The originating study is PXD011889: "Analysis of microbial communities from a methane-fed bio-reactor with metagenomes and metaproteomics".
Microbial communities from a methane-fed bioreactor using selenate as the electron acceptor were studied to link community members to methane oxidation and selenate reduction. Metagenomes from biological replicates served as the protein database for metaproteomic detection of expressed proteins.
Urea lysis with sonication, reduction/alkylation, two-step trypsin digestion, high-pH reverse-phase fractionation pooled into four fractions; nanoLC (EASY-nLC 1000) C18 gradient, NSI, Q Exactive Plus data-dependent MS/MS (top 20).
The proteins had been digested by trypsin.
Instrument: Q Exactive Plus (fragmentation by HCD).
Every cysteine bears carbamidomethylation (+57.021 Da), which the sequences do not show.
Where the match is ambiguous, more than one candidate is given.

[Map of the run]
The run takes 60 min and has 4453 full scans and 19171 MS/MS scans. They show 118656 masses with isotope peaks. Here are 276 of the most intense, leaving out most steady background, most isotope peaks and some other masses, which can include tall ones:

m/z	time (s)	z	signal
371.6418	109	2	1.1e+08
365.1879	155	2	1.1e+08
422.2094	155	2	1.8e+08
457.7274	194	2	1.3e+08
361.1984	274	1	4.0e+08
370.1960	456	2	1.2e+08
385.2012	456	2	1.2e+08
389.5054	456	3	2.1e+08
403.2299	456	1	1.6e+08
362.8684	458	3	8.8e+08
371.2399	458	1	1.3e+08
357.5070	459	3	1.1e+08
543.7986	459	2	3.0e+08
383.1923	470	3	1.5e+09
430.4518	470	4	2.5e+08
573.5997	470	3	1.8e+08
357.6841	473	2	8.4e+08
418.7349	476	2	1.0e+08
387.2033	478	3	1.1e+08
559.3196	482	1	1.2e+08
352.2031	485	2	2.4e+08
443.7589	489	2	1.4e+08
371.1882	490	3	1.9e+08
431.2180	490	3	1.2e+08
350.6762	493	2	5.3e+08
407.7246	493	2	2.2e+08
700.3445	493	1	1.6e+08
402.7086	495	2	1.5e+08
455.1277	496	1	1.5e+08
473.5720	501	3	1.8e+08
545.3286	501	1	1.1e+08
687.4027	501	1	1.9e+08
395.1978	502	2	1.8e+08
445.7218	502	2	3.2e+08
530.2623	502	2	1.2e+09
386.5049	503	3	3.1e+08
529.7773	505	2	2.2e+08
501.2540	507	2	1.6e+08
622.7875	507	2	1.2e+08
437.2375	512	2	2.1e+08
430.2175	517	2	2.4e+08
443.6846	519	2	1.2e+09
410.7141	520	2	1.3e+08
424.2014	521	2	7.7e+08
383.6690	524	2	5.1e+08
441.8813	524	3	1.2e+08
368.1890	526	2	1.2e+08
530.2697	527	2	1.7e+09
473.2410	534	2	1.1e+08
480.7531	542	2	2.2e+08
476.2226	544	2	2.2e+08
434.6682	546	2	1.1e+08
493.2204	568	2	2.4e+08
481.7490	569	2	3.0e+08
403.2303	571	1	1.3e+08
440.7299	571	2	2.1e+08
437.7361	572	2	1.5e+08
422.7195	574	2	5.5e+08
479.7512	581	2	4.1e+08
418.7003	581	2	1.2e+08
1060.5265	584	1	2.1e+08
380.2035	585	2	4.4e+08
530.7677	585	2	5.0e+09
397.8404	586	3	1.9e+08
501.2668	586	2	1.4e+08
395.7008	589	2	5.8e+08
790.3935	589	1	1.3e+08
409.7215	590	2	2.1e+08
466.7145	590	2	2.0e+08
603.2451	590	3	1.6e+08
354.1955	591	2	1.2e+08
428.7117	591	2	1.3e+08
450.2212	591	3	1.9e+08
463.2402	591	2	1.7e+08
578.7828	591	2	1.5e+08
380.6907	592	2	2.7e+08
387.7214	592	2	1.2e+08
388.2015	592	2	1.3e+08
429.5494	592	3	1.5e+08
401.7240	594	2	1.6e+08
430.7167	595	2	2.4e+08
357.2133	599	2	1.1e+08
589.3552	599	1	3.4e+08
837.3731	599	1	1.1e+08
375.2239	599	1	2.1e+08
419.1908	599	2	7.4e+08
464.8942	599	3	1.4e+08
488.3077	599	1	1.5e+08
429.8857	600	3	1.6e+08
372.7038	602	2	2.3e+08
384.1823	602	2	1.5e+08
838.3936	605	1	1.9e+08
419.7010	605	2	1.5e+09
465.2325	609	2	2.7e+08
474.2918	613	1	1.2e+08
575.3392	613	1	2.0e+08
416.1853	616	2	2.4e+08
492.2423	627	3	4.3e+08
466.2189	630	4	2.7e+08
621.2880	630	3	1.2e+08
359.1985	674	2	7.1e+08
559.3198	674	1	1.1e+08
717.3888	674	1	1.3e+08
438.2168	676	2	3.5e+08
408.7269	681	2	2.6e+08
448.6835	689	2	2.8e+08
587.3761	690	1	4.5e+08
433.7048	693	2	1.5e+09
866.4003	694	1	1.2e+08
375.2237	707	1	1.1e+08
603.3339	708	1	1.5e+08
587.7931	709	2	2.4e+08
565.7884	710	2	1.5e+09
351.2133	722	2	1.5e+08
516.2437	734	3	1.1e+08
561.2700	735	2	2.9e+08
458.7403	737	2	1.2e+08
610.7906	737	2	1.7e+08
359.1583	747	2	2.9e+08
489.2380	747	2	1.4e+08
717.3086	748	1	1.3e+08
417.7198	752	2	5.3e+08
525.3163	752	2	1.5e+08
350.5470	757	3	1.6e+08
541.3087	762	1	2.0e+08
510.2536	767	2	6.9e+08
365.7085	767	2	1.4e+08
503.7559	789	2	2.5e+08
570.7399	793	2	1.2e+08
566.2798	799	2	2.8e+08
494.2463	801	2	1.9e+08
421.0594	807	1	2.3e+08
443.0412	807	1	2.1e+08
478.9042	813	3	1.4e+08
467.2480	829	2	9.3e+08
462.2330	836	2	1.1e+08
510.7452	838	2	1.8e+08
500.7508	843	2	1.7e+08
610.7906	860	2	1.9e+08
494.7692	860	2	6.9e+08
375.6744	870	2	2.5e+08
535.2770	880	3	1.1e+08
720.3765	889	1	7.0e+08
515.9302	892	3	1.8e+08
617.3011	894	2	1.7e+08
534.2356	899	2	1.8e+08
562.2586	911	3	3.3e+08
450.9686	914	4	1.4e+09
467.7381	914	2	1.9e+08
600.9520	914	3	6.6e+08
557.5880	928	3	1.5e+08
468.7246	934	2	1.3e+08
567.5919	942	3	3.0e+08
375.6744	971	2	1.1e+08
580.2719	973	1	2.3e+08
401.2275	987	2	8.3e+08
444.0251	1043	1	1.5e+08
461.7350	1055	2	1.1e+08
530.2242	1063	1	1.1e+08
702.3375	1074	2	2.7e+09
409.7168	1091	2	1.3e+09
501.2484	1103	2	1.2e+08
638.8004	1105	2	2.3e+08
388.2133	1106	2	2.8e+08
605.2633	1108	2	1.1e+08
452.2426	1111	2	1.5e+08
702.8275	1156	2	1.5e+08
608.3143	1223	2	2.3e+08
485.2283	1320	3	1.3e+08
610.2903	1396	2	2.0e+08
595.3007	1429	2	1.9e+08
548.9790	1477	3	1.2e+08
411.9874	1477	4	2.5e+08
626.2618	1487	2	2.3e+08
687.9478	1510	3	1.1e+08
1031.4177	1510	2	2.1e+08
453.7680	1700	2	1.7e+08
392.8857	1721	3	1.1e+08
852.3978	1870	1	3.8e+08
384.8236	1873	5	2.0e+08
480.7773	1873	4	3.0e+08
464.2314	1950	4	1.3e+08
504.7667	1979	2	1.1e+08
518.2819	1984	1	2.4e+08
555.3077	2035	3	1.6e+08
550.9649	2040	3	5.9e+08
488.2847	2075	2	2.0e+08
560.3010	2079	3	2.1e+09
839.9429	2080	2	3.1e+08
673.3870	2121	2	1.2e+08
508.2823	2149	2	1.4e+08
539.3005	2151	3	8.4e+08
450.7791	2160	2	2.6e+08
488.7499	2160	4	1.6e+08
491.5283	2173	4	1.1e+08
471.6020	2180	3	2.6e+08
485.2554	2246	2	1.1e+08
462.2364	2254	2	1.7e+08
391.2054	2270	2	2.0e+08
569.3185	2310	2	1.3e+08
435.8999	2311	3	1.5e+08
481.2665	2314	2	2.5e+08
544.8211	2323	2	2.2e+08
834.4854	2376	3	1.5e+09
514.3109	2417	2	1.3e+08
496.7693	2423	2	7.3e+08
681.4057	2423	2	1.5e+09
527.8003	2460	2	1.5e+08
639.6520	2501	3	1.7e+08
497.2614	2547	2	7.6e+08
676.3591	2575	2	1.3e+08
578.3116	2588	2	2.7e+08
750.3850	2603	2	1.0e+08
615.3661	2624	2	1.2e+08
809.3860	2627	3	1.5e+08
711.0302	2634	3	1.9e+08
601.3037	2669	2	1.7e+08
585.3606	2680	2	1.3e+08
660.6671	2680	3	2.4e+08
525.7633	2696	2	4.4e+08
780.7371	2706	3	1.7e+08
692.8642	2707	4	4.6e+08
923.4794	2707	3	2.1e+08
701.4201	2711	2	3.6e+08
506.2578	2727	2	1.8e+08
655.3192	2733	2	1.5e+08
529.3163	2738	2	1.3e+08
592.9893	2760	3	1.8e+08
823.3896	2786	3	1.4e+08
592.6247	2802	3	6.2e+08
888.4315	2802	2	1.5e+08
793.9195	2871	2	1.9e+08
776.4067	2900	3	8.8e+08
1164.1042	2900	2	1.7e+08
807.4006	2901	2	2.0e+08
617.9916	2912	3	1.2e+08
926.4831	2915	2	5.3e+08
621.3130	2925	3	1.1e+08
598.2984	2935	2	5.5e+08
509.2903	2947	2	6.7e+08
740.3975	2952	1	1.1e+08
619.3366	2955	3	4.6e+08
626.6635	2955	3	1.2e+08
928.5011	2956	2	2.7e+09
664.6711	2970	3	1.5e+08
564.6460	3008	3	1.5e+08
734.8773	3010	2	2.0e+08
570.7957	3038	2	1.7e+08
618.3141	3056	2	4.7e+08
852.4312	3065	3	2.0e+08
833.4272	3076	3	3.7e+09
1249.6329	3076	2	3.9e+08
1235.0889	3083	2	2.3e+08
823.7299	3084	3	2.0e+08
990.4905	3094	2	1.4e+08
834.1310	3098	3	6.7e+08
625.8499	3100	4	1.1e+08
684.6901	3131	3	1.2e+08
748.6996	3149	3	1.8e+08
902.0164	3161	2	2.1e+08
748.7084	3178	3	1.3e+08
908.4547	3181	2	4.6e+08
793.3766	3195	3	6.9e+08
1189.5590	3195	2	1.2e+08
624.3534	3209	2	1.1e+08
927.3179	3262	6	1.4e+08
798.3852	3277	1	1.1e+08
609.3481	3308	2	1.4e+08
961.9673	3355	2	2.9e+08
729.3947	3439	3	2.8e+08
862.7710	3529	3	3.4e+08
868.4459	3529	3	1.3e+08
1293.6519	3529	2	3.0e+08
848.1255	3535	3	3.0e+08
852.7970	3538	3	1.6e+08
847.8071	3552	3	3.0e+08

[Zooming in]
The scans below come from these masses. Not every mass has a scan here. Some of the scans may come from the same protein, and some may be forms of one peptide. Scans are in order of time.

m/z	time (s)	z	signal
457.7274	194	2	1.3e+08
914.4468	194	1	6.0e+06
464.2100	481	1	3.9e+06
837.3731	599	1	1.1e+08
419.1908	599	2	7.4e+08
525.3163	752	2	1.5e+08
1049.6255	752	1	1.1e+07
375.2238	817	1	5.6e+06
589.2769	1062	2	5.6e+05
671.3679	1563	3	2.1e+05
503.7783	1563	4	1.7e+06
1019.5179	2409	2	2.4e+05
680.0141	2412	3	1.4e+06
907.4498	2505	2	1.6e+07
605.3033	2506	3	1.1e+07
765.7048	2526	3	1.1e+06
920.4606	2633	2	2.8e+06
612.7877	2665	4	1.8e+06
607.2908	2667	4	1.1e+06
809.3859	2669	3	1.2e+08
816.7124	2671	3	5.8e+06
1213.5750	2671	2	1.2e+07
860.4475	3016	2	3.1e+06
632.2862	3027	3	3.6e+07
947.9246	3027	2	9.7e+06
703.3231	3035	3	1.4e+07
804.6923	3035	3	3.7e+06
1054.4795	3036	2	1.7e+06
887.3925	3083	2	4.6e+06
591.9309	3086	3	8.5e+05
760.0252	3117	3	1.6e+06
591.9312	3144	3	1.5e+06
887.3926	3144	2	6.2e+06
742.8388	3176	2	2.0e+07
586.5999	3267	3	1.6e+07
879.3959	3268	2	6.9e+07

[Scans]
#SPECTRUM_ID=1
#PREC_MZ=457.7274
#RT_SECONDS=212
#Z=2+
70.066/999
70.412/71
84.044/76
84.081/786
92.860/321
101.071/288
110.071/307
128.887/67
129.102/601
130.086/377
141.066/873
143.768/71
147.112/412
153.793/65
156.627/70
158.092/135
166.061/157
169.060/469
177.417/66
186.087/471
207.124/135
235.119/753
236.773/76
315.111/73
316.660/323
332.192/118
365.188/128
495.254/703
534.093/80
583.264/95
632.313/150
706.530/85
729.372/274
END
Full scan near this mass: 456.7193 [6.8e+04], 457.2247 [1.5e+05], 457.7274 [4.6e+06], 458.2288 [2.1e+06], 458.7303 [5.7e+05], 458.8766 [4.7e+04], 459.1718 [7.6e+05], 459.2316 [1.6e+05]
Shortlist:
1. ANPHYGQK: fairly high, 85%
Source protein: PQQ-dependent dehydrogenase, methanol/ethanol family (F7D13_08115, A0ABX6EHT5, Methylocystis rosea)
Identified fragments: 70.066 (imm. P); 84.044 (imm. Q-NH3); 84.081 (imm. K-NH3); 101.071 (imm. Q); 110.071 (imm. H); 129.102 (y1-H2O+); 130.086 (y1-NH3+); 147.112 (y1+); 158.092 (a2+); 169.060 (b2-NH3+); 186.087 (b2+); 207.124 (int PH-CO); 235.119 (int PH); 316.660 (y5++); 332.192 (y3+); 365.188 (y6++); 495.254 (y4+); 583.264 (b5+); 632.313 (y5+); 729.372 (y6+)

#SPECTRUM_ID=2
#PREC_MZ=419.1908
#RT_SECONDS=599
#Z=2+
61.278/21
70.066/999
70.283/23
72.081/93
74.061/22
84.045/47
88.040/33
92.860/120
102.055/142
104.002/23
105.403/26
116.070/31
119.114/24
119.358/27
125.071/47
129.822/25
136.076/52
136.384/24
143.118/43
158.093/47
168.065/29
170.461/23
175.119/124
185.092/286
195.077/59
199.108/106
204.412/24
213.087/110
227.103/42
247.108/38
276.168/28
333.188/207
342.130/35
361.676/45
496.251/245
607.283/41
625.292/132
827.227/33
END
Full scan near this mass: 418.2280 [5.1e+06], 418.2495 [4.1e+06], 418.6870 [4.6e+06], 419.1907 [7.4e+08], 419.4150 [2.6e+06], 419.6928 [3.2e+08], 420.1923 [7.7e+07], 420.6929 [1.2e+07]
Shortlist:
1. DPEYGTR: high, 99%
Source protein: PQQ-dependent dehydrogenase, methanol/ethanol family (F7D13_08115, A0ABX6EHT5, Methylocystis rosea)
Identified fragments: 70.066 (imm. P); 74.061 (imm. T); 84.045 (imm. E-H2O); 88.040 (a1+); 102.055 (imm. E); 136.076 (imm. Y); 158.093 (y1-NH3+); 175.119 (y1+); 185.092 (a2+); 195.077 (b2-H2O+); 199.108 (int PE-CO); 213.087 (b2+); 227.103 (int PE); 276.168 (y2+); 333.188 (y3+); 342.130 (b3+); 361.676 (y6++); 496.251 (y4+); 607.283 (y5-H2O+); 625.292 (y5+)

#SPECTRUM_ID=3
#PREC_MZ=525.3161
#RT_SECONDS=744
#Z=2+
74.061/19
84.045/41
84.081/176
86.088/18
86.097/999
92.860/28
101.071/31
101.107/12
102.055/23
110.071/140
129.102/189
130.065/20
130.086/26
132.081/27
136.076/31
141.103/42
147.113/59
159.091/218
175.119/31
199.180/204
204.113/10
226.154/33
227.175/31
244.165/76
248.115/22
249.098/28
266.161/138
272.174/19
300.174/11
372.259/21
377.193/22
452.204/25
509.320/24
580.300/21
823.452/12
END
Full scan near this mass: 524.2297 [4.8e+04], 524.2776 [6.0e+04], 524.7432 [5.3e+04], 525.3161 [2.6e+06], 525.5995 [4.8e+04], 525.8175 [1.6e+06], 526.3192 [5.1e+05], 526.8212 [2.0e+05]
Shortlist:
1. ILWQHKPK: high, 98%
Source protein: PQQ-dependent dehydrogenase, methanol/ethanol family (F7D13_08115, A0ABX6EHT5, Methylocystis rosea)
Identified fragments: 84.045 (imm. Q-NH3); 84.081 (imm. K-NH3); 86.097 (imm. L/I); 101.071 (imm. Q); 101.107 (imm. K); 110.071 (imm. H); 129.102 (y1-H2O+); 130.086 (y1-NH3+); 147.113 (y1+); 159.091 (imm. W); 199.180 (a2+); 226.154 (y2-H2O+); 227.175 (b2+); 244.165 (y2+); 266.161 (int HK); 372.259 (y3+); 452.204 (int WQH); 509.320 (y4+); 580.300 (int WQHK); 823.452 (y6+)

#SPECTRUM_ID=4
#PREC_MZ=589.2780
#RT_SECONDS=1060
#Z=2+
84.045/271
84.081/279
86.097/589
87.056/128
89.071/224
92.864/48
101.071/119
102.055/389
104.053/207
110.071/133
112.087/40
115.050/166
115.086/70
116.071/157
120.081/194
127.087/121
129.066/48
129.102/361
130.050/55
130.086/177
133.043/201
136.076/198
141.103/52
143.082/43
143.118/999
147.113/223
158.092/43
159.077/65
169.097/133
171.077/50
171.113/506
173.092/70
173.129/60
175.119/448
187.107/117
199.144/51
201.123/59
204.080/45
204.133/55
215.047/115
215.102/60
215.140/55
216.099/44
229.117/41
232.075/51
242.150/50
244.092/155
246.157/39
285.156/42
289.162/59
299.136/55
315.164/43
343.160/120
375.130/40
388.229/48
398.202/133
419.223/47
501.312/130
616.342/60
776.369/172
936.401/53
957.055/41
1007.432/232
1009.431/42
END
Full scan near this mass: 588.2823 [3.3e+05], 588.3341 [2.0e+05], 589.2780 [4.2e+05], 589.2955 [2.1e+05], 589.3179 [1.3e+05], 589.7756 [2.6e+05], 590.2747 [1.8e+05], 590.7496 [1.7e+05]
Shortlist:
1. AVACCDIVNR: high, 99%
Source protein: PQQ-dependent dehydrogenase, methanol/ethanol family (F7D13_08115, A0ABX6EHT5, Methylocystis rosea)
Identified fragments: 86.097 (imm. L/I); 87.056 (imm. N); 112.087 (imm. R-NH3); 133.043 (imm. C(cam)); 143.118 (a2+); 158.092 (y1-NH3+); 171.113 (b2+); 175.119 (y1+); 242.150 (b3+); 289.162 (y2+); 388.229 (y3+); 501.312 (y4+); 616.342 (y5+); 776.369 (y6+); 936.401 (y7+); 1007.432 (y8+)

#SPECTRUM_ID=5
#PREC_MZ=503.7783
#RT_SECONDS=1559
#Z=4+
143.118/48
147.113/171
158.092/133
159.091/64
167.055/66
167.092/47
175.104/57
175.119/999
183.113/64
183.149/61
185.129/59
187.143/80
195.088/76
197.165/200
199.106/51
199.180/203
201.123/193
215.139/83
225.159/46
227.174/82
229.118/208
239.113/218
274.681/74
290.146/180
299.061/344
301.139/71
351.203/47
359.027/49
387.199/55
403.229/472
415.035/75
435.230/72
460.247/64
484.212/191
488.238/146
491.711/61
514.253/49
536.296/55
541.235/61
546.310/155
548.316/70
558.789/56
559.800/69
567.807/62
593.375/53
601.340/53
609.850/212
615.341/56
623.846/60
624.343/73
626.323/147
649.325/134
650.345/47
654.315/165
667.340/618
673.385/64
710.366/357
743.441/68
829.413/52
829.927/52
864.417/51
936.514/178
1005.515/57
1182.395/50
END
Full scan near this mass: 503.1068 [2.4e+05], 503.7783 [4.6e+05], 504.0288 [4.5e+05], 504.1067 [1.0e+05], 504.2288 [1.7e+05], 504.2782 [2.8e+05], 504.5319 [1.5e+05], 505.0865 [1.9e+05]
Shortlist:
1. KLLTHPDRN(deam)GIVYTLDR: fairly high, 95%
Source protein: PQQ-dependent dehydrogenase, methanol/ethanol family (F7D13_08115, A0ABX6EHT5, Methylocystis rosea)
Identified fragments: 158.092 (y1-NH3+); 175.119 (y1+); 187.143 (int LT-CO); 199.180 (int LL-CO); 201.123 (int LD-CO); 215.139 (int LT); 225.159 (b2-NH3+); 227.174 (int LL); 229.118 (int LD); 239.113 (int TH); 290.146 (y2+); 403.229 (y3+); 460.247 (y8-NH3++); 484.212 (int PDRN(deam)); 541.235 (int PDRN(deam)G); 558.789 (b10-NH3++); 593.375 (b5+); 615.341 (b11-NH3++); 623.846 (b11++); 624.343 (b11++ isotope); 649.325 (y5-H2O+); 667.340 (y5+); 673.385 (b12++); 710.366 (y12++); 829.413 (y14++); 936.514 (y8+)

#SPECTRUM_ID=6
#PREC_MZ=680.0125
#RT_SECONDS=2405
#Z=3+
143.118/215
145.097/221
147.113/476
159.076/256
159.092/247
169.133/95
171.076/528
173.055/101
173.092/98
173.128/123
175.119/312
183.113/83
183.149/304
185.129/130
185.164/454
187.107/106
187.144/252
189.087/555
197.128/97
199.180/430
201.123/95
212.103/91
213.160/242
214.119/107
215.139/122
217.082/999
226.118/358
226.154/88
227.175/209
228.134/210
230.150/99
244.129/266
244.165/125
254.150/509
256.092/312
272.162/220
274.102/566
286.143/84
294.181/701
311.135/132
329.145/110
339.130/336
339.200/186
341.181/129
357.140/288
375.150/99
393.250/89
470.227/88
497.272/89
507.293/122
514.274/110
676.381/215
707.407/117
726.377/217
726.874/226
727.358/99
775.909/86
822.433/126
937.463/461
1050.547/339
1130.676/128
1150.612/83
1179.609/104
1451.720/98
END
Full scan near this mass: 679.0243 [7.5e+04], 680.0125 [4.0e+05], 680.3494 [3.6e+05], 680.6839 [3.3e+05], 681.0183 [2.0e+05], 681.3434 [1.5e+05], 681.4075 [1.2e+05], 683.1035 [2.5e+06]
Shortlist:
1. TDGTLVSADKIDDTVNVFK: fairly high, 90%
Source protein: PQQ-dependent dehydrogenase, methanol/ethanol family (F7D13_08115, A0ABX6EHT5, Methylocystis rosea)
Identified fragments: 147.113 (y1+); 159.076 (int GT); 173.055 (int DG); 173.128 (int TV-CO); 183.113 (int TV-H2O); 185.164 (int LV-CO); 187.107 (int VS); 187.144 (int TL-CO); 189.087 (a2+); 197.128 (y3++); 201.123 (int TV); 213.160 (int LV); 214.119 (int VN); 215.139 (int TL); 217.082 (b2+); 244.129 (int DK); 254.150 (y4++); 256.092 (b3-H2O+); 272.162 (int GTL); 274.102 (b3+); 294.181 (y2+); 357.140 (b4-H2O+); 375.150 (b4+); 393.250 (y3+); 470.227 (b5-H2O+); 507.293 (y4+); 707.407 (y6+); 726.377 (y13++); 726.874 (y13++ isotope); 727.358 (b8-H2O+); 775.909 (y14++); 822.433 (y7+); 937.463 (y8+); 1050.547 (y9+)

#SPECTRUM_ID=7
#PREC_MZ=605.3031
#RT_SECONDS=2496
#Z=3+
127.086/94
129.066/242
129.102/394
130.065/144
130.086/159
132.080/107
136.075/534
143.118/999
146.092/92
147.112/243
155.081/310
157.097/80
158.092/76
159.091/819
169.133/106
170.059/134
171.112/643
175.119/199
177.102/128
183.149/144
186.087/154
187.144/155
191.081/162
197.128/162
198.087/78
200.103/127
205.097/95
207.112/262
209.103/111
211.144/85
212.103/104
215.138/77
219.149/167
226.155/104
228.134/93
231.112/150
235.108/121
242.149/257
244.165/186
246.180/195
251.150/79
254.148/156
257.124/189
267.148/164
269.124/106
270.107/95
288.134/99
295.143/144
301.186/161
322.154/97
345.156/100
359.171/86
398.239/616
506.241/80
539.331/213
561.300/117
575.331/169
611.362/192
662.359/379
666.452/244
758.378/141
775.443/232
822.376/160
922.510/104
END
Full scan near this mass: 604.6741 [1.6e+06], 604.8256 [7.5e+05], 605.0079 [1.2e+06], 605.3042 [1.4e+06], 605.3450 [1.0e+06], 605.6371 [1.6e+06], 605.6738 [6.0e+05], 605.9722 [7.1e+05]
Shortlist:
1. AGQFFVGATLNM(ox)YPGPK: high, 99%
Source protein: a variant or close relative of PQQ-dependent dehydrogenase, methanol/ethanol family (F7D13_08115, A0ABX6EHT5, Methylocystis rosea)
Identified fragments: 129.066 (b2+); 129.102 (y1-H2O+); 130.086 (y1-NH3+); 136.075 (imm. Y); 147.112 (y1+); 226.155 (y2-H2O+); 228.134 (int VGA); 244.165 (y2+); 257.124 (b3+); 301.186 (y3+); 398.239 (y4+); 561.300 (y5+); 758.378 (y7-CH4SO+); 822.376 (y7+)

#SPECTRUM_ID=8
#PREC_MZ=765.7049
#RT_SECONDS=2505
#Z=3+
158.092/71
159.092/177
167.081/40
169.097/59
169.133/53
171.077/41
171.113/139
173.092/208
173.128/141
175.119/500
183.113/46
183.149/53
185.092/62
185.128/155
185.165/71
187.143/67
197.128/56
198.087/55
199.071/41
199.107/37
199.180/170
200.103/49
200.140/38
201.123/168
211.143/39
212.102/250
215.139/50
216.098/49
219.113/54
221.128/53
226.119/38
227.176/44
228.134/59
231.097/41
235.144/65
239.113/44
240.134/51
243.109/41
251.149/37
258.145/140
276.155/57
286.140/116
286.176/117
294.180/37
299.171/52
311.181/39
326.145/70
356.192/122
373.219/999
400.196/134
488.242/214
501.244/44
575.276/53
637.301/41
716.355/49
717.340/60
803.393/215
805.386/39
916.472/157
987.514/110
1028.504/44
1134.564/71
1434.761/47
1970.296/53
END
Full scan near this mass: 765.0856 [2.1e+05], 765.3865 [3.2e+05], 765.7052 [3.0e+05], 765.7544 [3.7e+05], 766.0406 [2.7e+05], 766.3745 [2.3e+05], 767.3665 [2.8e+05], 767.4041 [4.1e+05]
Shortlist:
1. YVHTSFPNNTFALDLSDPTR: high, 99%
Source protein: a variant or close relative of PQQ-dependent dehydrogenase, methanol/ethanol family (F7D13_08115, A0ABX6EHT5, Methylocystis rosea)
Identified fragments: 158.092 (y1-NH3+); 171.113 (int PT-CO); 173.128 (int LS-CO); 175.119 (y1+); 183.113 (int LS-H2O); 185.128 (int AL); 198.087 (int NT-H2O); 199.107 (int PT); 201.123 (int LS); 212.102 (int PN); 216.098 (int NT); 219.113 (int FA); 235.144 (a2+); 239.113 (int HT); 326.145 (int HTS); 356.192 (y3-NH3+); 373.219 (y3+); 400.196 (b3+); 488.242 (y4+); 501.244 (b4+); 575.276 (y5+); 717.340 (b6-H2O+); 803.393 (y7+); 916.472 (y8+); 987.514 (y9+); 1134.564 (y10+)

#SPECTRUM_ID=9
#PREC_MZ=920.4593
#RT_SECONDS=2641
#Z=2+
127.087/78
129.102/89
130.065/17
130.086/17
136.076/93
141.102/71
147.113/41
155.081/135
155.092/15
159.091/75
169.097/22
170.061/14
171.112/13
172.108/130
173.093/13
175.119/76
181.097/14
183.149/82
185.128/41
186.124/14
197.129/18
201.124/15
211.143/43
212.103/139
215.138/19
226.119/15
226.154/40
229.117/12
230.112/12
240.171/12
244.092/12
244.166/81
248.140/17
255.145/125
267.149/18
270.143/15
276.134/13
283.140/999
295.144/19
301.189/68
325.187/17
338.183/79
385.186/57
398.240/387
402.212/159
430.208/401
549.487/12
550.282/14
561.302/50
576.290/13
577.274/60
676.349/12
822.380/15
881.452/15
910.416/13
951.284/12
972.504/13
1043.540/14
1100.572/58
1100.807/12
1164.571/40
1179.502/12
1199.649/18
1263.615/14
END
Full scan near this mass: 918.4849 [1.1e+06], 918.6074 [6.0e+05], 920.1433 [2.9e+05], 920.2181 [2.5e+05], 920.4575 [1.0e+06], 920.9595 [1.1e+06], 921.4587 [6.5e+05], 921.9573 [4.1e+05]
Relative to scan 7, the neutral mass is about 26.02 Da heavier. Recurring here: scan 7's y1+, y2+, y3+, y4+, y5+ and y7+. Moved by the same mass: that scan's b2+ to 155.081, b3+ to 283.140.
Shortlist:
1. (+26)-AGQFFVGATLNM(ox)YPGPK: fairly high, 90%
Source protein: a variant or close relative of PQQ-dependent dehydrogenase, methanol/ethanol family (F7D13_08115, A0ABX6EHT5, Methylocystis rosea)
Identified fragments: 127.087 (a2+); 129.102 (y1-H2O+); 130.086 (y1-NH3+); 136.076 (imm. Y); 147.113 (y1+); 155.081 (b2+); 173.093 (int AT); 197.129 (int TL-H2O); 212.103 (int GAT-H2O); 215.138 (int TL); 226.154 (y2-H2O+); 230.112 (int GAT); 244.166 (y2+); 248.140 (int QF-CO); 255.145 (a3+); 267.149 (int FF-CO); 276.134 (int QF); 283.140 (b3+); 295.144 (int FF); 301.189 (y3+); 398.240 (y4+); 402.212 (a4+); 430.208 (b4+); 561.302 (y5+); 577.274 (b5+); 676.349 (b6+); 822.380 (y7+); 1100.572 (y11-CH4SO+); 1164.571 (y11+); 1199.649 (y12-CH4SO+)

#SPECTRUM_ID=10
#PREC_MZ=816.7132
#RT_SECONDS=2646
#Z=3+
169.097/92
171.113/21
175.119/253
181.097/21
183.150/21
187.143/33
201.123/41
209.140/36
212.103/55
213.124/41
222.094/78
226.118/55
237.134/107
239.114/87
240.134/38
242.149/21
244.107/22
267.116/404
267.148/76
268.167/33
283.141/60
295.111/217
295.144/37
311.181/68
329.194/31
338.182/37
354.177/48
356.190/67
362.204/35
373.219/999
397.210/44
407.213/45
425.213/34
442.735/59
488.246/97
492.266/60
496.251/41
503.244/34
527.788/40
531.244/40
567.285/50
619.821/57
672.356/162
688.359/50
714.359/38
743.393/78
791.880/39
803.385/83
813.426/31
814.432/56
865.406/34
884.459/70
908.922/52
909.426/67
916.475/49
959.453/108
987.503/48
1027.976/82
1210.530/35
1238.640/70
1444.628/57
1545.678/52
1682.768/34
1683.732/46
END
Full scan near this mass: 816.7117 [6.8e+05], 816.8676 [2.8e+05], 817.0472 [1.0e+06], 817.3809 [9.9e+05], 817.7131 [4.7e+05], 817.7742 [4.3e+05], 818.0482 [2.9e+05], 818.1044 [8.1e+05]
Shortlist: none found

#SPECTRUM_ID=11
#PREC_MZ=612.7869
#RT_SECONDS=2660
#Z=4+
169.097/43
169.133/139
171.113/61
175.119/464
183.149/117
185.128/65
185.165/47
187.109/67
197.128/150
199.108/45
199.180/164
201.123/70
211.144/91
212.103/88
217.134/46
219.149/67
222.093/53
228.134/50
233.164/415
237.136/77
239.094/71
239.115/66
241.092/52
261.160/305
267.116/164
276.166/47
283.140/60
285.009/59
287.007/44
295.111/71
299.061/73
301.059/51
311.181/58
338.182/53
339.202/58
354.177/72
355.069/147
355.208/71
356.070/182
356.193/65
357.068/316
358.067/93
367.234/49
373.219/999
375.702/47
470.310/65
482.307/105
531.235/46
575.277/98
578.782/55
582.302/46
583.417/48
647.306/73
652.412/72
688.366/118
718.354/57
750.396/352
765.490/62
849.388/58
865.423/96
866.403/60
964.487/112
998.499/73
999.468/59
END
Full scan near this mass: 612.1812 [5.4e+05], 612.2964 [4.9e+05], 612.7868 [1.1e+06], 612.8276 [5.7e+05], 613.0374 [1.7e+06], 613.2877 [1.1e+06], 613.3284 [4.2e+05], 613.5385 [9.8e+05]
Against scan 8, this peptide measures about 153.03 Da heavier. The peaks in common include that scan's y1+, y3+ and y5+.
Shortlist:
1. MYVHTSFPNNTFALDLSDPTR plus a sodium ion in place of a proton (+21.982 Da), site not determined: fairly high, 90%
Source protein: a variant or close relative of PQQ-dependent dehydrogenase, methanol/ethanol family (F7D13_08115, A0ABX6EHT5, Methylocystis rosea)
Identified fragments: 175.119 (y1+); 267.116 (a2+); 276.166 (y2+); 295.111 (b2+); 338.182 (int VHT); 355.208 (y3-H2O+); 356.193 (y3-NH3+); 373.219 (y3+); 531.235 (b4+); 575.277 (y5+); 578.782 (y10++); 688.366 (y6+)

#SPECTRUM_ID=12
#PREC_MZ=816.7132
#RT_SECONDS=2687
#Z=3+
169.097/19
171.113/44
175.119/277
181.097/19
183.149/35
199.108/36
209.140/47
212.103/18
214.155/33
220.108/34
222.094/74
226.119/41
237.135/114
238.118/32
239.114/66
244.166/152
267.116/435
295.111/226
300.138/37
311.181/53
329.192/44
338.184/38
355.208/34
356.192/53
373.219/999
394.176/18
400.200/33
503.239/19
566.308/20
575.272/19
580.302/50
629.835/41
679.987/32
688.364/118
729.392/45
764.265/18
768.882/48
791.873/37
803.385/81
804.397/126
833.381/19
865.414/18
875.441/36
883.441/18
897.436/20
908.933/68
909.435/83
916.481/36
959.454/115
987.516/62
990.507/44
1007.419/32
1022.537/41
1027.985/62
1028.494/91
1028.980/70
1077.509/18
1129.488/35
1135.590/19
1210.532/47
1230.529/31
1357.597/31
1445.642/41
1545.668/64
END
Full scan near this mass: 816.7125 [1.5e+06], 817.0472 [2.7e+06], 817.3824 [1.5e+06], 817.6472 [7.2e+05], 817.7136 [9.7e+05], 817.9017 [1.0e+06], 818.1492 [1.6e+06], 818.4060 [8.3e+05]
Same neutral mass and time as scan 11, whose b2+, y3+, y5+ and y6+ are here too. So this is probably the same peptide, although on its own this scan gives no match.
Shortlist: unknown

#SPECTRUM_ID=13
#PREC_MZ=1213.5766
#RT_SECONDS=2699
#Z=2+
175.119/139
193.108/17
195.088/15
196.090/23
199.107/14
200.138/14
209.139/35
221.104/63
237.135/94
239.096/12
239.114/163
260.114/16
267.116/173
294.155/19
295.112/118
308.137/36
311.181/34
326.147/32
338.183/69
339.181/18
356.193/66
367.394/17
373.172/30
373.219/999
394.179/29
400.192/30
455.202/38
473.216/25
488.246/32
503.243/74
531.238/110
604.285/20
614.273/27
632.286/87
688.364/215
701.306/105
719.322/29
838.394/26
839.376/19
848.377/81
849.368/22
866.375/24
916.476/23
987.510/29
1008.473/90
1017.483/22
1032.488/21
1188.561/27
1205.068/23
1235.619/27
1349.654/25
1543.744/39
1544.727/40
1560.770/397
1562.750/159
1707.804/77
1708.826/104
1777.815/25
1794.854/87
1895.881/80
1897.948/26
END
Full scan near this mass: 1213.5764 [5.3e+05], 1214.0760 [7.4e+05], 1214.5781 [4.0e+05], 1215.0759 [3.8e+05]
Compared with scan 11, this peptide measures about 21.98 Da lighter. Shared peaks include that scan's b2+, b4+, y1+, y3+ and y6+.
Shortlist:
1. MYVHTSFPNNTFALDLSDPTR: high, 99%
Source protein: a variant or close relative of PQQ-dependent dehydrogenase, methanol/ethanol family (F7D13_08115, A0ABX6EHT5, Methylocystis rosea)
Identified fragments: 175.119 (y1+); 199.107 (int PT); 209.139 (int VH-CO); 221.104 (int HT-H2O); 237.135 (int VH); 239.114 (int HT); 267.116 (a2+); 295.112 (b2+); 308.137 (int HTS-H2O); 326.147 (int HTS); 338.183 (int VHT); 356.193 (y3-NH3+); 373.219 (y3+); 394.179 (b3+); 473.216 (int HTSF); 488.246 (y4+); 503.243 (a4+); 531.238 (b4+); 614.273 (b5-H2O+); 632.286 (b5+); 688.364 (y6+); 701.306 (b6-H2O+); 719.322 (b6+); 838.394 (a7+); 848.377 (b7-H2O+); 866.375 (b7+); 916.476 (y8+); 987.510 (y9+); 1008.473 (y18-NH3++); 1205.068 (parent-NH3++); 1235.619 (y11+); 1349.654 (y12+); 1543.744 (y14-NH3+); 1560.770 (y14+); 1707.804 (y15+); 1777.815 (y16-NH3+); 1794.854 (y16+); 1895.881 (y17+)

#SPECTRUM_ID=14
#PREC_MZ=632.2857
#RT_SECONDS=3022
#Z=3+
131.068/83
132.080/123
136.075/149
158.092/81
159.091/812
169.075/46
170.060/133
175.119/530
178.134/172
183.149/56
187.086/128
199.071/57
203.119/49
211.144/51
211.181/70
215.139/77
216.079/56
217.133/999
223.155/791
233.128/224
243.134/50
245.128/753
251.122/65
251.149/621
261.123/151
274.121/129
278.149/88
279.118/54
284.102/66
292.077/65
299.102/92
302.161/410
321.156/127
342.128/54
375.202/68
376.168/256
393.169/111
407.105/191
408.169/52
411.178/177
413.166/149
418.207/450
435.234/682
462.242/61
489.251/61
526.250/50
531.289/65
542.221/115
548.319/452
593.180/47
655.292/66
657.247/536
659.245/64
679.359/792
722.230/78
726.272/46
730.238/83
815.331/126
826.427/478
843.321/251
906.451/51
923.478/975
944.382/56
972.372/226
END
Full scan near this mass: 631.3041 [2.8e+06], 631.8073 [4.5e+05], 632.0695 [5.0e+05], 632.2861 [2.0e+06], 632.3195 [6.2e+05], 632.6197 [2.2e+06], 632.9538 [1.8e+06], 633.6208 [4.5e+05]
Shortlist:
1. HICMDWEPFMLPYR: high, 99%
Source protein: PQQ-dependent dehydrogenase, methanol/ethanol family (F7D13_08115, A0ABX6EHT5, Methylocystis rosea)
Identified fragments: 136.075 (imm. Y); 158.092 (y1-NH3+); 159.091 (imm. W); 175.119 (y1+); 183.149 (int LP-CO); 211.144 (int LP); 217.133 (int PF-CO); 223.155 (a2+); 233.128 (int PY-CO); 245.128 (int PF); 251.122 (int FM-CO); 251.149 (b2+); 261.123 (int PY); 274.121 (int IC); 279.118 (int FM); 292.077 (int CM); 321.156 (y2-NH3+); 376.168 (int PFM); 393.169 (b3-H2O+); 407.105 (int CMD); 411.178 (b3+); 413.166 (b6-H2O++); 418.207 (y3-NH3+); 435.234 (y3+); 462.242 (y7++); 489.251 (int PFML); 531.289 (y4-NH3+); 542.221 (b4+); 548.319 (y4+); 593.180 (int CMDW); 657.247 (b5+); 679.359 (y5+); 815.331 (a6+); 826.427 (y6+); 843.321 (b6+); 906.451 (y7-NH3+); 923.478 (y7+); 972.372 (b7+)

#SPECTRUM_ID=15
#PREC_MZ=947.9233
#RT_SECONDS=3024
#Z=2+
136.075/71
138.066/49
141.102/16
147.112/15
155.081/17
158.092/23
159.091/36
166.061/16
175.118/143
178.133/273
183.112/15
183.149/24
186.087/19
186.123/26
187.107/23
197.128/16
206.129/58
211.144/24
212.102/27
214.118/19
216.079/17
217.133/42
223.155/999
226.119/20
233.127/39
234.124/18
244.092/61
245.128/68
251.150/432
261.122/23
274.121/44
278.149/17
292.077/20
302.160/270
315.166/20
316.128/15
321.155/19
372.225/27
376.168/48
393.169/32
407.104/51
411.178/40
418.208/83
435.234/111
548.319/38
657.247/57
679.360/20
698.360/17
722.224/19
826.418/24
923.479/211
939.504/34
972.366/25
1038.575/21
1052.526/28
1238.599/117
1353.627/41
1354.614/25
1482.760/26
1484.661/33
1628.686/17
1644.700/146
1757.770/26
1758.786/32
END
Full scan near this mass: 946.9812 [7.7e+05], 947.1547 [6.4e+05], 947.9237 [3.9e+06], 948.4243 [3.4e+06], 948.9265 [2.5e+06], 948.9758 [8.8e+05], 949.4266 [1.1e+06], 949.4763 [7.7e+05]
The same neutral mass as scan 14, at another charge and at about the same time. The peaks in common include scan 14's b5+, b7+, y1+, y3+, y4+, y5+, y6+ and y7+.
Shortlist:
1. HICMDWEPFMLPYR: high, 99%
Source protein: PQQ-dependent dehydrogenase, methanol/ethanol family (F7D13_08115, A0ABX6EHT5, Methylocystis rosea)
Identified fragments: 136.075 (imm. Y); 158.092 (y1-NH3+); 159.091 (imm. W); 175.118 (y1+); 183.149 (int LP-CO); 211.144 (int LP); 217.133 (int PF-CO); 223.155 (a2+); 233.127 (int PY-CO); 245.128 (int PF); 251.150 (b2+); 261.122 (int PY); 274.121 (int IC); 292.077 (int CM); 316.128 (int WE); 321.155 (y2-NH3+); 376.168 (int PFM); 393.169 (b3-H2O+); 407.104 (int CMD); 411.178 (b3+); 418.208 (y3-NH3+); 435.234 (y3+); 548.319 (y4+); 657.247 (b5+); 679.360 (y5+); 826.418 (y6+); 923.479 (y7+); 972.366 (b7+); 1052.526 (y8+); 1238.599 (y9+); 1353.627 (y10+); 1484.661 (y11+); 1644.700 (y12+); 1757.770 (y13+); 1758.786 (y13+ isotope)

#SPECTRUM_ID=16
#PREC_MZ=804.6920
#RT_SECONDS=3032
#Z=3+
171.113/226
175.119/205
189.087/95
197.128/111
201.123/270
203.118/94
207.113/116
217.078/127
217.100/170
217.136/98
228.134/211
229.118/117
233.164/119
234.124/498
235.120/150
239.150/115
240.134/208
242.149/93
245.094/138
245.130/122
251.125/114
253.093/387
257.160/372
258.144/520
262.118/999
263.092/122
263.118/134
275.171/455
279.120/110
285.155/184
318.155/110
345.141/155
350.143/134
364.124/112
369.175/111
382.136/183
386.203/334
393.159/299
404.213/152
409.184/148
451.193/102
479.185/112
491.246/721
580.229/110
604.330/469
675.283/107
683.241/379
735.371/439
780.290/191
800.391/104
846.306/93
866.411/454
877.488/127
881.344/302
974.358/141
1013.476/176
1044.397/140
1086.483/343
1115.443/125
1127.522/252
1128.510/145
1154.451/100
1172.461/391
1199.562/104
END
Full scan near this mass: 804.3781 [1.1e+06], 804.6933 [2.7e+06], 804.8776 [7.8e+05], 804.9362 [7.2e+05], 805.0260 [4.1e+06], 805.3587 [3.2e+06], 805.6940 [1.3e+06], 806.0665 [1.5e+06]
Shortlist:
1. TPHDEWDYAGINFMMLSEQK: high, 99%
Source protein: PQQ-dependent dehydrogenase, methanol/ethanol family (F7D13_08115, A0ABX6EHT5, Methylocystis rosea)
Identified fragments: 171.113 (a2+); 242.149 (int AGI); 257.160 (y2-H2O+); 258.144 (y2-NH3+); 275.171 (y2+); 285.155 (int GIN); 318.155 (b3-H2O+); 345.141 (int SEQ); 350.143 (int PHD); 364.124 (int HDE-H2O); 382.136 (int HDE); 386.203 (y3-H2O+); 393.159 (int NFM); 404.213 (y3+); 451.193 (b4+); 479.185 (int PHDE); 491.246 (y4+); 604.330 (y5+); 735.371 (y6+); 780.290 (int PHDEWD); 866.411 (y7+); 881.344 (b7+); 1013.476 (y8+); 1044.397 (b8+); 1115.443 (b9+); 1127.522 (y9+); 1154.451 (b10-H2O+); 1172.461 (b10+)

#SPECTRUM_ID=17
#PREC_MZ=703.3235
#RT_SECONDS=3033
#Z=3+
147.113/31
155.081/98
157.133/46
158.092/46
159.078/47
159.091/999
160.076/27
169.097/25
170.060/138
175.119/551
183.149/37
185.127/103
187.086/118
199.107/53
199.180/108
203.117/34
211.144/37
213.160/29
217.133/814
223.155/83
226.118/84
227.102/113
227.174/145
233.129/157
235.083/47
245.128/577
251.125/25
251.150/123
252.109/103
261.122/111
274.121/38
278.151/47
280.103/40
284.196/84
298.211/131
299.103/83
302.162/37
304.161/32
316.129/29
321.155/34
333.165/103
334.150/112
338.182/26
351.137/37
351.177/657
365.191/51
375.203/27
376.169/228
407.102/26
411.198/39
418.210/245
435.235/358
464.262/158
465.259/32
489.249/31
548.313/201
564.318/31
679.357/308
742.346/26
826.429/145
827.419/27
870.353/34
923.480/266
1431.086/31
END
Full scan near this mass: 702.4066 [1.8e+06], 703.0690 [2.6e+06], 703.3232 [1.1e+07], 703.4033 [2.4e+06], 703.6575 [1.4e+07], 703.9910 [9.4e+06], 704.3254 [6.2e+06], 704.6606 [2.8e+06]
Against scan 14, the neutral mass is about 213.11 Da heavier. Shared peaks include that scan's y1+, y3+, y4+, y5+, y6+ and y7+. Moved by the same mass: scan 14's b2+ to 464.262 (b4+ here), b5+ to 870.353 (b7+ here).
Shortlist:
1. VNHICMDWEPFMLPYR: high, 99%
Source protein: PQQ-dependent dehydrogenase, methanol/ethanol family (F7D13_08115, A0ABX6EHT5, Methylocystis rosea)
Identified fragments: 158.092 (y1-NH3+); 159.091 (imm. W); 175.119 (y1+); 183.149 (int LP-CO); 199.107 (int EP-CO); 211.144 (int LP); 217.133 (int PF-CO); 223.155 (int HI-CO); 227.102 (int EP); 233.129 (int PY-CO); 245.128 (int PF); 251.150 (int HI); 252.109 (int NH); 261.122 (int PY); 274.121 (int IC); 316.129 (int WE); 321.155 (y2-NH3+); 333.165 (b3-H2O+); 334.150 (b3-NH3+); 338.182 (y2+); 351.177 (b3+); 365.191 (int NHI); 376.169 (int PFM); 407.102 (int CMD); 418.210 (y3-NH3+); 435.235 (y3+); 464.262 (b4+); 489.249 (int PFML); 548.313 (y4+); 679.357 (y5+); 826.429 (y6+); 870.353 (b7+); 923.480 (y7+)

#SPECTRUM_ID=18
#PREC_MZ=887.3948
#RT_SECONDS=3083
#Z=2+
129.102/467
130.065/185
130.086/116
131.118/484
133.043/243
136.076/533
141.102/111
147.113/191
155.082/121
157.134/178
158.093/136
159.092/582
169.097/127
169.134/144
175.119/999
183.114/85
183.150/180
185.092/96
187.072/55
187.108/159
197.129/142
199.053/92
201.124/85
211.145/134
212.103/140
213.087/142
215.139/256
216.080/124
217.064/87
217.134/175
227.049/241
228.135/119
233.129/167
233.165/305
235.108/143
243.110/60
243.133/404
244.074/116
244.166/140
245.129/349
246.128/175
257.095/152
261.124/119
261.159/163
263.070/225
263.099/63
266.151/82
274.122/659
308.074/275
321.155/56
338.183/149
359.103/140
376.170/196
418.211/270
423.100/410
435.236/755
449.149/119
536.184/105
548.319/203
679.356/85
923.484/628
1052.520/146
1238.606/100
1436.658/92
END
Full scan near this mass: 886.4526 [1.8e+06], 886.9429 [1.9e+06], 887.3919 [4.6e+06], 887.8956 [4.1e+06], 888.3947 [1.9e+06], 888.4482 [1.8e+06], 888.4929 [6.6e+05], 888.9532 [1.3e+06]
Relative to scan 15, the neutral mass is about 121.06 Da lighter. Shared peaks include scan 15's y1+, y3+, y4+, y5+, y7+, y8+ and y9+. Shifted by that mass: scan 15's b5+ to 536.184 (b4+ here).
Shortlist:
1. ICM(ox)DWEPFMLPYR: high, 99%
Source protein: PQQ-dependent dehydrogenase, methanol/ethanol family (F7D13_08115, A0ABX6EHT5, Methylocystis rosea)
Identified fragments: 133.043 (imm. C(cam)); 136.076 (imm. Y); 158.093 (y1-NH3+); 159.092 (imm. W); 175.119 (y1+); 246.128 (a2+); 274.122 (b2+); 321.155 (y2-NH3+); 338.183 (y2+); 376.170 (int PFM); 418.211 (y3-NH3+); 423.100 (int CM(ox)D); 435.236 (y3+); 449.149 (int M(ox)DW); 536.184 (b4+); 548.319 (y4+); 679.356 (y5+); 923.484 (y7+); 1052.520 (y8+); 1238.606 (y9+)

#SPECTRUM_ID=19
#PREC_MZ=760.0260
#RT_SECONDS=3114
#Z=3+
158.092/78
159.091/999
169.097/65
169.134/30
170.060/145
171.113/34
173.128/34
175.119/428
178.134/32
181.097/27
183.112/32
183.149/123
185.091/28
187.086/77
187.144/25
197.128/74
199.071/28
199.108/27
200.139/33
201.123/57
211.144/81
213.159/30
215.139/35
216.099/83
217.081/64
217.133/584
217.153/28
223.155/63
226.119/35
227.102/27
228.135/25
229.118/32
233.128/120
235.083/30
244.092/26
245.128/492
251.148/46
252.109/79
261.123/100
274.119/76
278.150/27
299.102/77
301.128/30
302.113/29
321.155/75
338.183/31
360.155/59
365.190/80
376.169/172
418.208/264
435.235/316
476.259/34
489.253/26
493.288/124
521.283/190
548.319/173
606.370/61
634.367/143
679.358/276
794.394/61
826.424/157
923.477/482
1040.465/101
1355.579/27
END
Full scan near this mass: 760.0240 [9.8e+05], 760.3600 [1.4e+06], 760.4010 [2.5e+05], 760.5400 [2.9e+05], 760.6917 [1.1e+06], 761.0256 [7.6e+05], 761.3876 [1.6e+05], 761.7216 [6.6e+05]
Relative to scan 17, this peptide measures about 170.11 Da heavier. The peaks in common include scan 17's y1+, y2+, y3+, y4+, y5+, y6+ and y7+. Shifted by that mass: scan 17's b3+ to 521.283 (b5+ here), b4+ to 634.367 (b6+ here), b7+ to 1040.465 (b9+ here).
Shortlist:
1. LGVNHICMDWEPFMLPYR: high, 99%
Source protein: PQQ-dependent dehydrogenase, methanol/ethanol family (F7D13_08115, A0ABX6EHT5, Methylocystis rosea)
Identified fragments: 158.092 (y1-NH3+); 159.091 (imm. W); 171.113 (b2+); 175.119 (y1+); 183.149 (int LP-CO); 199.108 (int EP-CO); 211.144 (int LP); 217.133 (int PF-CO); 223.155 (int HI-CO); 227.102 (int EP); 233.128 (int PY-CO); 245.128 (int PF); 251.148 (int HI); 252.109 (int NH); 261.123 (int PY); 274.119 (int DW-CO); 302.113 (int DW); 321.155 (y2-NH3+); 338.183 (y2+); 365.190 (int NHI); 376.169 (int PFM); 418.208 (y3-NH3+); 435.235 (y3+); 489.253 (int PFML); 493.288 (a5+); 521.283 (b5+); 548.319 (y4+); 606.370 (a6+); 634.367 (b6+); 679.358 (y5+); 794.394 (b7+); 826.424 (y6+); 923.477 (y7+); 1040.465 (b9+); 1355.579 (b11+)

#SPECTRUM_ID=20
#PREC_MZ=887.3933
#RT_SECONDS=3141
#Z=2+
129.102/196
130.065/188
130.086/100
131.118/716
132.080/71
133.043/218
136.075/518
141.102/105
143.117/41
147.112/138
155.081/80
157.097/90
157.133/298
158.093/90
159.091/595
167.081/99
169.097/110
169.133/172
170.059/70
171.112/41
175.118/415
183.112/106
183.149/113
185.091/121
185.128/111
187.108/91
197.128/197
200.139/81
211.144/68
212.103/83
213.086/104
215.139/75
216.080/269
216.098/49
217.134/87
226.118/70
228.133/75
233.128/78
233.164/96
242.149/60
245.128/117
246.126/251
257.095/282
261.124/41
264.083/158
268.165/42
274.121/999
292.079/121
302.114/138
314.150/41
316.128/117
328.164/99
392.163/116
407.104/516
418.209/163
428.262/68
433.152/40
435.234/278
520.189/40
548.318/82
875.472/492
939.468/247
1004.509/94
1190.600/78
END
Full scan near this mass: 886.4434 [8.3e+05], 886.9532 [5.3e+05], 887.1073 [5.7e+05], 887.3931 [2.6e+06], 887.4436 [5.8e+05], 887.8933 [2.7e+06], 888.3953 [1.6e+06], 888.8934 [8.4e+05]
The same precursor as scan 18. A modification may sit on another residue here, which would move the fragments between the two sites. The peaks in common include that scan's b2+, y1+, y3+ and y4+.
Shortlist:
1. ICMDWEPFM(ox)LPYR: fairly high, 95%
Source protein: PQQ-dependent dehydrogenase, methanol/ethanol family (F7D13_08115, A0ABX6EHT5, Methylocystis rosea)
Identified fragments: 133.043 (imm. C(cam)); 136.075 (imm. Y); 158.093 (y1-NH3+); 159.091 (imm. W); 175.118 (y1+); 246.126 (a2+); 274.121 (b2+); 392.163 (int PFM(ox)); 407.104 (int CMD); 418.209 (y3-NH3+); 433.152 (int MDW); 435.234 (y3+); 520.189 (b4+); 548.318 (y4+); 875.472 (y7-CH4SO+); 939.468 (y7+); 1190.600 (y9-CH4SO+)

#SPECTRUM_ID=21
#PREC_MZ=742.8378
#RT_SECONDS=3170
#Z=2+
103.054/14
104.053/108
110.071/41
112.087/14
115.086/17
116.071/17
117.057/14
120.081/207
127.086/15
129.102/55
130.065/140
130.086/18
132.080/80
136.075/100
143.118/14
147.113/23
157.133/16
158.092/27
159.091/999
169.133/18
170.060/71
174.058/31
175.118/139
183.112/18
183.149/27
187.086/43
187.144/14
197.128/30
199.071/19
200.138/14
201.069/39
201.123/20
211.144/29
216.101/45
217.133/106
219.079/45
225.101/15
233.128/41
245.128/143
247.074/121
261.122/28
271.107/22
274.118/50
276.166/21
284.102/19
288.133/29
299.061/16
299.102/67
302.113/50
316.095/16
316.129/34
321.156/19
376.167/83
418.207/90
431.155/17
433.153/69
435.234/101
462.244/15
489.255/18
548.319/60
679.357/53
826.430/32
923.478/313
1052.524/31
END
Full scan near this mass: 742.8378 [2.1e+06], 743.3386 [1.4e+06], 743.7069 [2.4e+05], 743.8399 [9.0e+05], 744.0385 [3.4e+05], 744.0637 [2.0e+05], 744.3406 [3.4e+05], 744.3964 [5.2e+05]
Compared with scan 15, this peptide measures about 410.17 Da lighter. The peaks in common include that scan's y1+, y3+, y4+, y5+, y6+, y7+ and y8+. Moved by the same mass: that scan's b5+ to 247.074 (b2+ here).
Shortlist:
1. MDWEPFMLPYR: high, 99%
Source protein: PQQ-dependent dehydrogenase, methanol/ethanol family (F7D13_08115, A0ABX6EHT5, Methylocystis rosea)
Identified fragments: 104.053 (imm. M); 112.087 (imm. R-NH3); 120.081 (imm. F); 136.075 (imm. Y); 158.092 (y1-NH3+); 159.091 (imm. W); 175.118 (y1+); 183.149 (int LP-CO); 211.144 (int LP); 217.133 (int PF-CO); 219.079 (a2+); 233.128 (int PY-CO); 245.128 (int PF); 247.074 (b2+); 261.122 (int PY); 274.118 (int DW-CO); 288.133 (int WE-CO); 302.113 (int DW); 316.129 (int WE); 321.156 (y2-NH3+); 376.167 (int PFM); 418.207 (y3-NH3+); 431.155 (int DWE); 433.153 (b3+); 435.234 (y3+); 462.244 (y7++); 489.255 (int PFML); 548.319 (y4+); 679.357 (y5+); 826.430 (y6+); 923.478 (y7+); 1052.524 (y8+)

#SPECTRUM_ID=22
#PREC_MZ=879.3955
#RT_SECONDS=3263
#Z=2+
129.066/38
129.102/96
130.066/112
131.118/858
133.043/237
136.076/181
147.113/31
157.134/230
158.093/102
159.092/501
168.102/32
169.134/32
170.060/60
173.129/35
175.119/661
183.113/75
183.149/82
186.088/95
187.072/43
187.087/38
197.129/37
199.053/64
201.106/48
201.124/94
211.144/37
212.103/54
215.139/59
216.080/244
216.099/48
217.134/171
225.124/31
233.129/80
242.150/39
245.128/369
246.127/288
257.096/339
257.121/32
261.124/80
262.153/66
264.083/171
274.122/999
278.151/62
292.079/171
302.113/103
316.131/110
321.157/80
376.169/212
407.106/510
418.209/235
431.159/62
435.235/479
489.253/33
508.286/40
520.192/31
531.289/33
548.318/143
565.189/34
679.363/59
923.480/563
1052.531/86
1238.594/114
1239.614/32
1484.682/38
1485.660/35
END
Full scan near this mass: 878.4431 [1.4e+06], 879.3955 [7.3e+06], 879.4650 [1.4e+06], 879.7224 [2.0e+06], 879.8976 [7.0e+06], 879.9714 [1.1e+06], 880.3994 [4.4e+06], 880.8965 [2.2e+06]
Against scan 20, this peptide measures about 16.00 Da lighter. The peaks in common include that scan's b2+, b4+, y1+, y3+ and y4+. Moved by the same mass: that scan's y7+ to 923.480.
Shortlist:
1. ICMDWEPFMLPYR: high, 99%
Source protein: PQQ-dependent dehydrogenase, methanol/ethanol family (F7D13_08115, A0ABX6EHT5, Methylocystis rosea)
Identified fragments: 133.043 (imm. C(cam)); 136.076 (imm. Y); 158.093 (y1-NH3+); 159.092 (imm. W); 175.119 (y1+); 183.149 (int LP-CO); 211.144 (int LP); 217.134 (int PF-CO); 233.129 (int PY-CO); 245.128 (int PF); 246.127 (a2+); 261.124 (int PY); 264.083 (int CM-CO); 274.122 (b2+); 292.079 (int CM); 302.113 (int DW); 316.131 (int WE); 321.157 (y2-NH3+); 376.169 (int PFM); 407.106 (int CMD); 418.209 (y3-NH3+); 431.159 (int DWE); 435.235 (y3+); 489.253 (int PFML); 520.192 (b4+); 531.289 (y4-NH3+); 548.318 (y4+); 679.363 (y5+); 923.480 (y7+); 1052.531 (y8+); 1238.594 (y9+); 1484.682 (y11+)

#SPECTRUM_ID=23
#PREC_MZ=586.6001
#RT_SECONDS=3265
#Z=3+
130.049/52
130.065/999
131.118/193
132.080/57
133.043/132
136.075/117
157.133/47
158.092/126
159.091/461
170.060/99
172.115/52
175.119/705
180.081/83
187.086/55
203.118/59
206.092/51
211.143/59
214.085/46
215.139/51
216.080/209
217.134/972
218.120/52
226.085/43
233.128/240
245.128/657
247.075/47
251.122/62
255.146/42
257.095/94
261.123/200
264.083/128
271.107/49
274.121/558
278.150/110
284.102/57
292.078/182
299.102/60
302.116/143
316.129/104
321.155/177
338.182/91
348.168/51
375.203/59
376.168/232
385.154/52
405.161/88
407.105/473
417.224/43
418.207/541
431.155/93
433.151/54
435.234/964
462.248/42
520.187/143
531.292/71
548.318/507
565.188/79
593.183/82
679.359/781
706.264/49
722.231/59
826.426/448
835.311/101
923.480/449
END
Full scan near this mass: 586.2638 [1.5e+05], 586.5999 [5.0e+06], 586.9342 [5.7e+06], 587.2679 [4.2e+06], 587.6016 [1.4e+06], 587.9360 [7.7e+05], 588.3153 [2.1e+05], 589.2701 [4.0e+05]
Same neutral mass as scan 22, at another charge and at about the same time. The peaks in common include scan 22's b2+, b4+, y1+, y3+, y4+, y5+ and y7+.
Shortlist:
1. ICMDWEPFMLPYR: high, 99%
Source protein: PQQ-dependent dehydrogenase, methanol/ethanol family (F7D13_08115, A0ABX6EHT5, Methylocystis rosea)
Identified fragments: 133.043 (imm. C(cam)); 136.075 (imm. Y); 158.092 (y1-NH3+); 159.091 (imm. W); 175.119 (y1+); 211.143 (int LP); 217.134 (int PF-CO); 218.120 (y3++); 233.128 (int PY-CO); 245.128 (int PF); 247.075 (int MD); 261.123 (int PY); 264.083 (int CM-CO); 274.121 (b2+); 292.078 (int CM); 302.116 (int DW); 316.129 (int WE); 321.155 (y2-NH3+); 338.182 (y2+); 376.168 (int PFM); 405.161 (b3+); 407.105 (int CMD); 417.224 (y3-H2O+); 418.207 (y3-NH3+); 431.155 (int DWE); 433.151 (int MDW); 435.234 (y3+); 462.248 (y7++); 520.187 (b4+); 531.292 (y4-NH3+); 548.318 (y4+); 593.183 (int CMDW); 679.359 (y5+); 706.264 (b5+); 826.426 (y6+); 835.311 (b6+); 923.480 (y7+)

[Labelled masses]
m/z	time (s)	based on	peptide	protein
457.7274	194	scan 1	ANPHYGQK	PQQ-dependent dehydrogenase, methanol/ethanol family (A0ABX6EHT5)
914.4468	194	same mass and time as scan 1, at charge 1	ANPHYGQK	PQQ-dependent dehydrogenase, methanol/ethanol family (A0ABX6EHT5)
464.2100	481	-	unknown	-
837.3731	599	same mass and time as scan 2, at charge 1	DPEYGTR	PQQ-dependent dehydrogenase, methanol/ethanol family (A0ABX6EHT5)
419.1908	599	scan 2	DPEYGTR	PQQ-dependent dehydrogenase, methanol/ethanol family (A0ABX6EHT5)
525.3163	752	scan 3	ILWQHKPK	PQQ-dependent dehydrogenase, methanol/ethanol family (A0ABX6EHT5)
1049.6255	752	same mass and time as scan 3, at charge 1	ILWQHKPK	PQQ-dependent dehydrogenase, methanol/ethanol family (A0ABX6EHT5)
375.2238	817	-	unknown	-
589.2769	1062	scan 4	AVACCDIVNR	PQQ-dependent dehydrogenase, methanol/ethanol family (A0ABX6EHT5)
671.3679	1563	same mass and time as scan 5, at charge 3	KLLTHPDRN(deam)GIVYTLDR	PQQ-dependent dehydrogenase, methanol/ethanol family (A0ABX6EHT5)
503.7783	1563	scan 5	KLLTHPDRN(deam)GIVYTLDR	PQQ-dependent dehydrogenase, methanol/ethanol family (A0ABX6EHT5)
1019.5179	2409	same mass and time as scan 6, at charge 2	TDGTLVSADKIDDTVNVFK	PQQ-dependent dehydrogenase, methanol/ethanol family (A0ABX6EHT5)
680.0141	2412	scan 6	TDGTLVSADKIDDTVNVFK	PQQ-dependent dehydrogenase, methanol/ethanol family (A0ABX6EHT5)
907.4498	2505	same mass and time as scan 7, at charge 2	AGQFFVGATLNM(ox)YPGPK	a variant or close relative of PQQ-dependent dehydrogenase, methanol/ethanol family (A0ABX6EHT5)
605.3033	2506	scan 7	AGQFFVGATLNM(ox)YPGPK	a variant or close relative of PQQ-dependent dehydrogenase, methanol/ethanol family (A0ABX6EHT5)
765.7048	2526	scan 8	YVHTSFPNNTFALDLSDPTR	a variant or close relative of PQQ-dependent dehydrogenase, methanol/ethanol family (A0ABX6EHT5)
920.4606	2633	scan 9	(+26)-AGQFFVGATLNM(ox)YPGPK	a variant or close relative of PQQ-dependent dehydrogenase, methanol/ethanol family (A0ABX6EHT5)
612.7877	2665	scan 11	MYVHTSFPNNTFALDLSDPTR and a sodium ion in place of a proton (+21.982 Da), position not fixed by the fragments	a variant or close relative of PQQ-dependent dehydrogenase, methanol/ethanol family (A0ABX6EHT5)
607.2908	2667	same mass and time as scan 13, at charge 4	MYVHTSFPNNTFALDLSDPTR	a variant or close relative of PQQ-dependent dehydrogenase, methanol/ethanol family (A0ABX6EHT5)
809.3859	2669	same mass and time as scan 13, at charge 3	MYVHTSFPNNTFALDLSDPTR	a variant or close relative of PQQ-dependent dehydrogenase, methanol/ethanol family (A0ABX6EHT5)
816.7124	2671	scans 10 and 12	unknown	-
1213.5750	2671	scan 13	MYVHTSFPNNTFALDLSDPTR	a variant or close relative of PQQ-dependent dehydrogenase, methanol/ethanol family (A0ABX6EHT5)
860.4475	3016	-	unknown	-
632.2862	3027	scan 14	HICMDWEPFMLPYR	PQQ-dependent dehydrogenase, methanol/ethanol family (A0ABX6EHT5)
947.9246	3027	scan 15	HICMDWEPFMLPYR	PQQ-dependent dehydrogenase, methanol/ethanol family (A0ABX6EHT5)
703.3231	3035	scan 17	VNHICMDWEPFMLPYR	PQQ-dependent dehydrogenase, methanol/ethanol family (A0ABX6EHT5)
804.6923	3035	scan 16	TPHDEWDYAGINFMMLSEQK	PQQ-dependent dehydrogenase, methanol/ethanol family (A0ABX6EHT5)
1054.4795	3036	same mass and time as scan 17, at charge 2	VNHICMDWEPFMLPYR	PQQ-dependent dehydrogenase, methanol/ethanol family (A0ABX6EHT5)
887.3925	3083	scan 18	ICM(ox)DWEPFMLPYR	PQQ-dependent dehydrogenase, methanol/ethanol family (A0ABX6EHT5)
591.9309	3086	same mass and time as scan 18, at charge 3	ICM(ox)DWEPFMLPYR	PQQ-dependent dehydrogenase, methanol/ethanol family (A0ABX6EHT5)
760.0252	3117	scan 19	LGVNHICMDWEPFMLPYR	PQQ-dependent dehydrogenase, methanol/ethanol family (A0ABX6EHT5)
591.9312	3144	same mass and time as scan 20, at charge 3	ICMDWEPFM(ox)LPYR	PQQ-dependent dehydrogenase, methanol/ethanol family (A0ABX6EHT5)
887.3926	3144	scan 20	ICMDWEPFM(ox)LPYR	PQQ-dependent dehydrogenase, methanol/ethanol family (A0ABX6EHT5)
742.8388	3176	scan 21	MDWEPFMLPYR	PQQ-dependent dehydrogenase, methanol/ethanol family (A0ABX6EHT5)
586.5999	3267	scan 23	ICMDWEPFMLPYR	PQQ-dependent dehydrogenase, methanol/ethanol family (A0ABX6EHT5)
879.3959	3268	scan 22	ICMDWEPFMLPYR	PQQ-dependent dehydrogenase, methanol/ethanol family (A0ABX6EHT5)

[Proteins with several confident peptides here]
- Scans 1, 2, 3, 4, 5, 6, 7, 8, 9, 11, 13, 14, 15, 16, 17, 18, 19, 20, 21, 22 and 23: 15 peptides of PQQ-dependent dehydrogenase, methanol/ethanol family (F7D13_08115, A0ABX6EHT5, Methylocystis rosea) or of its close relatives.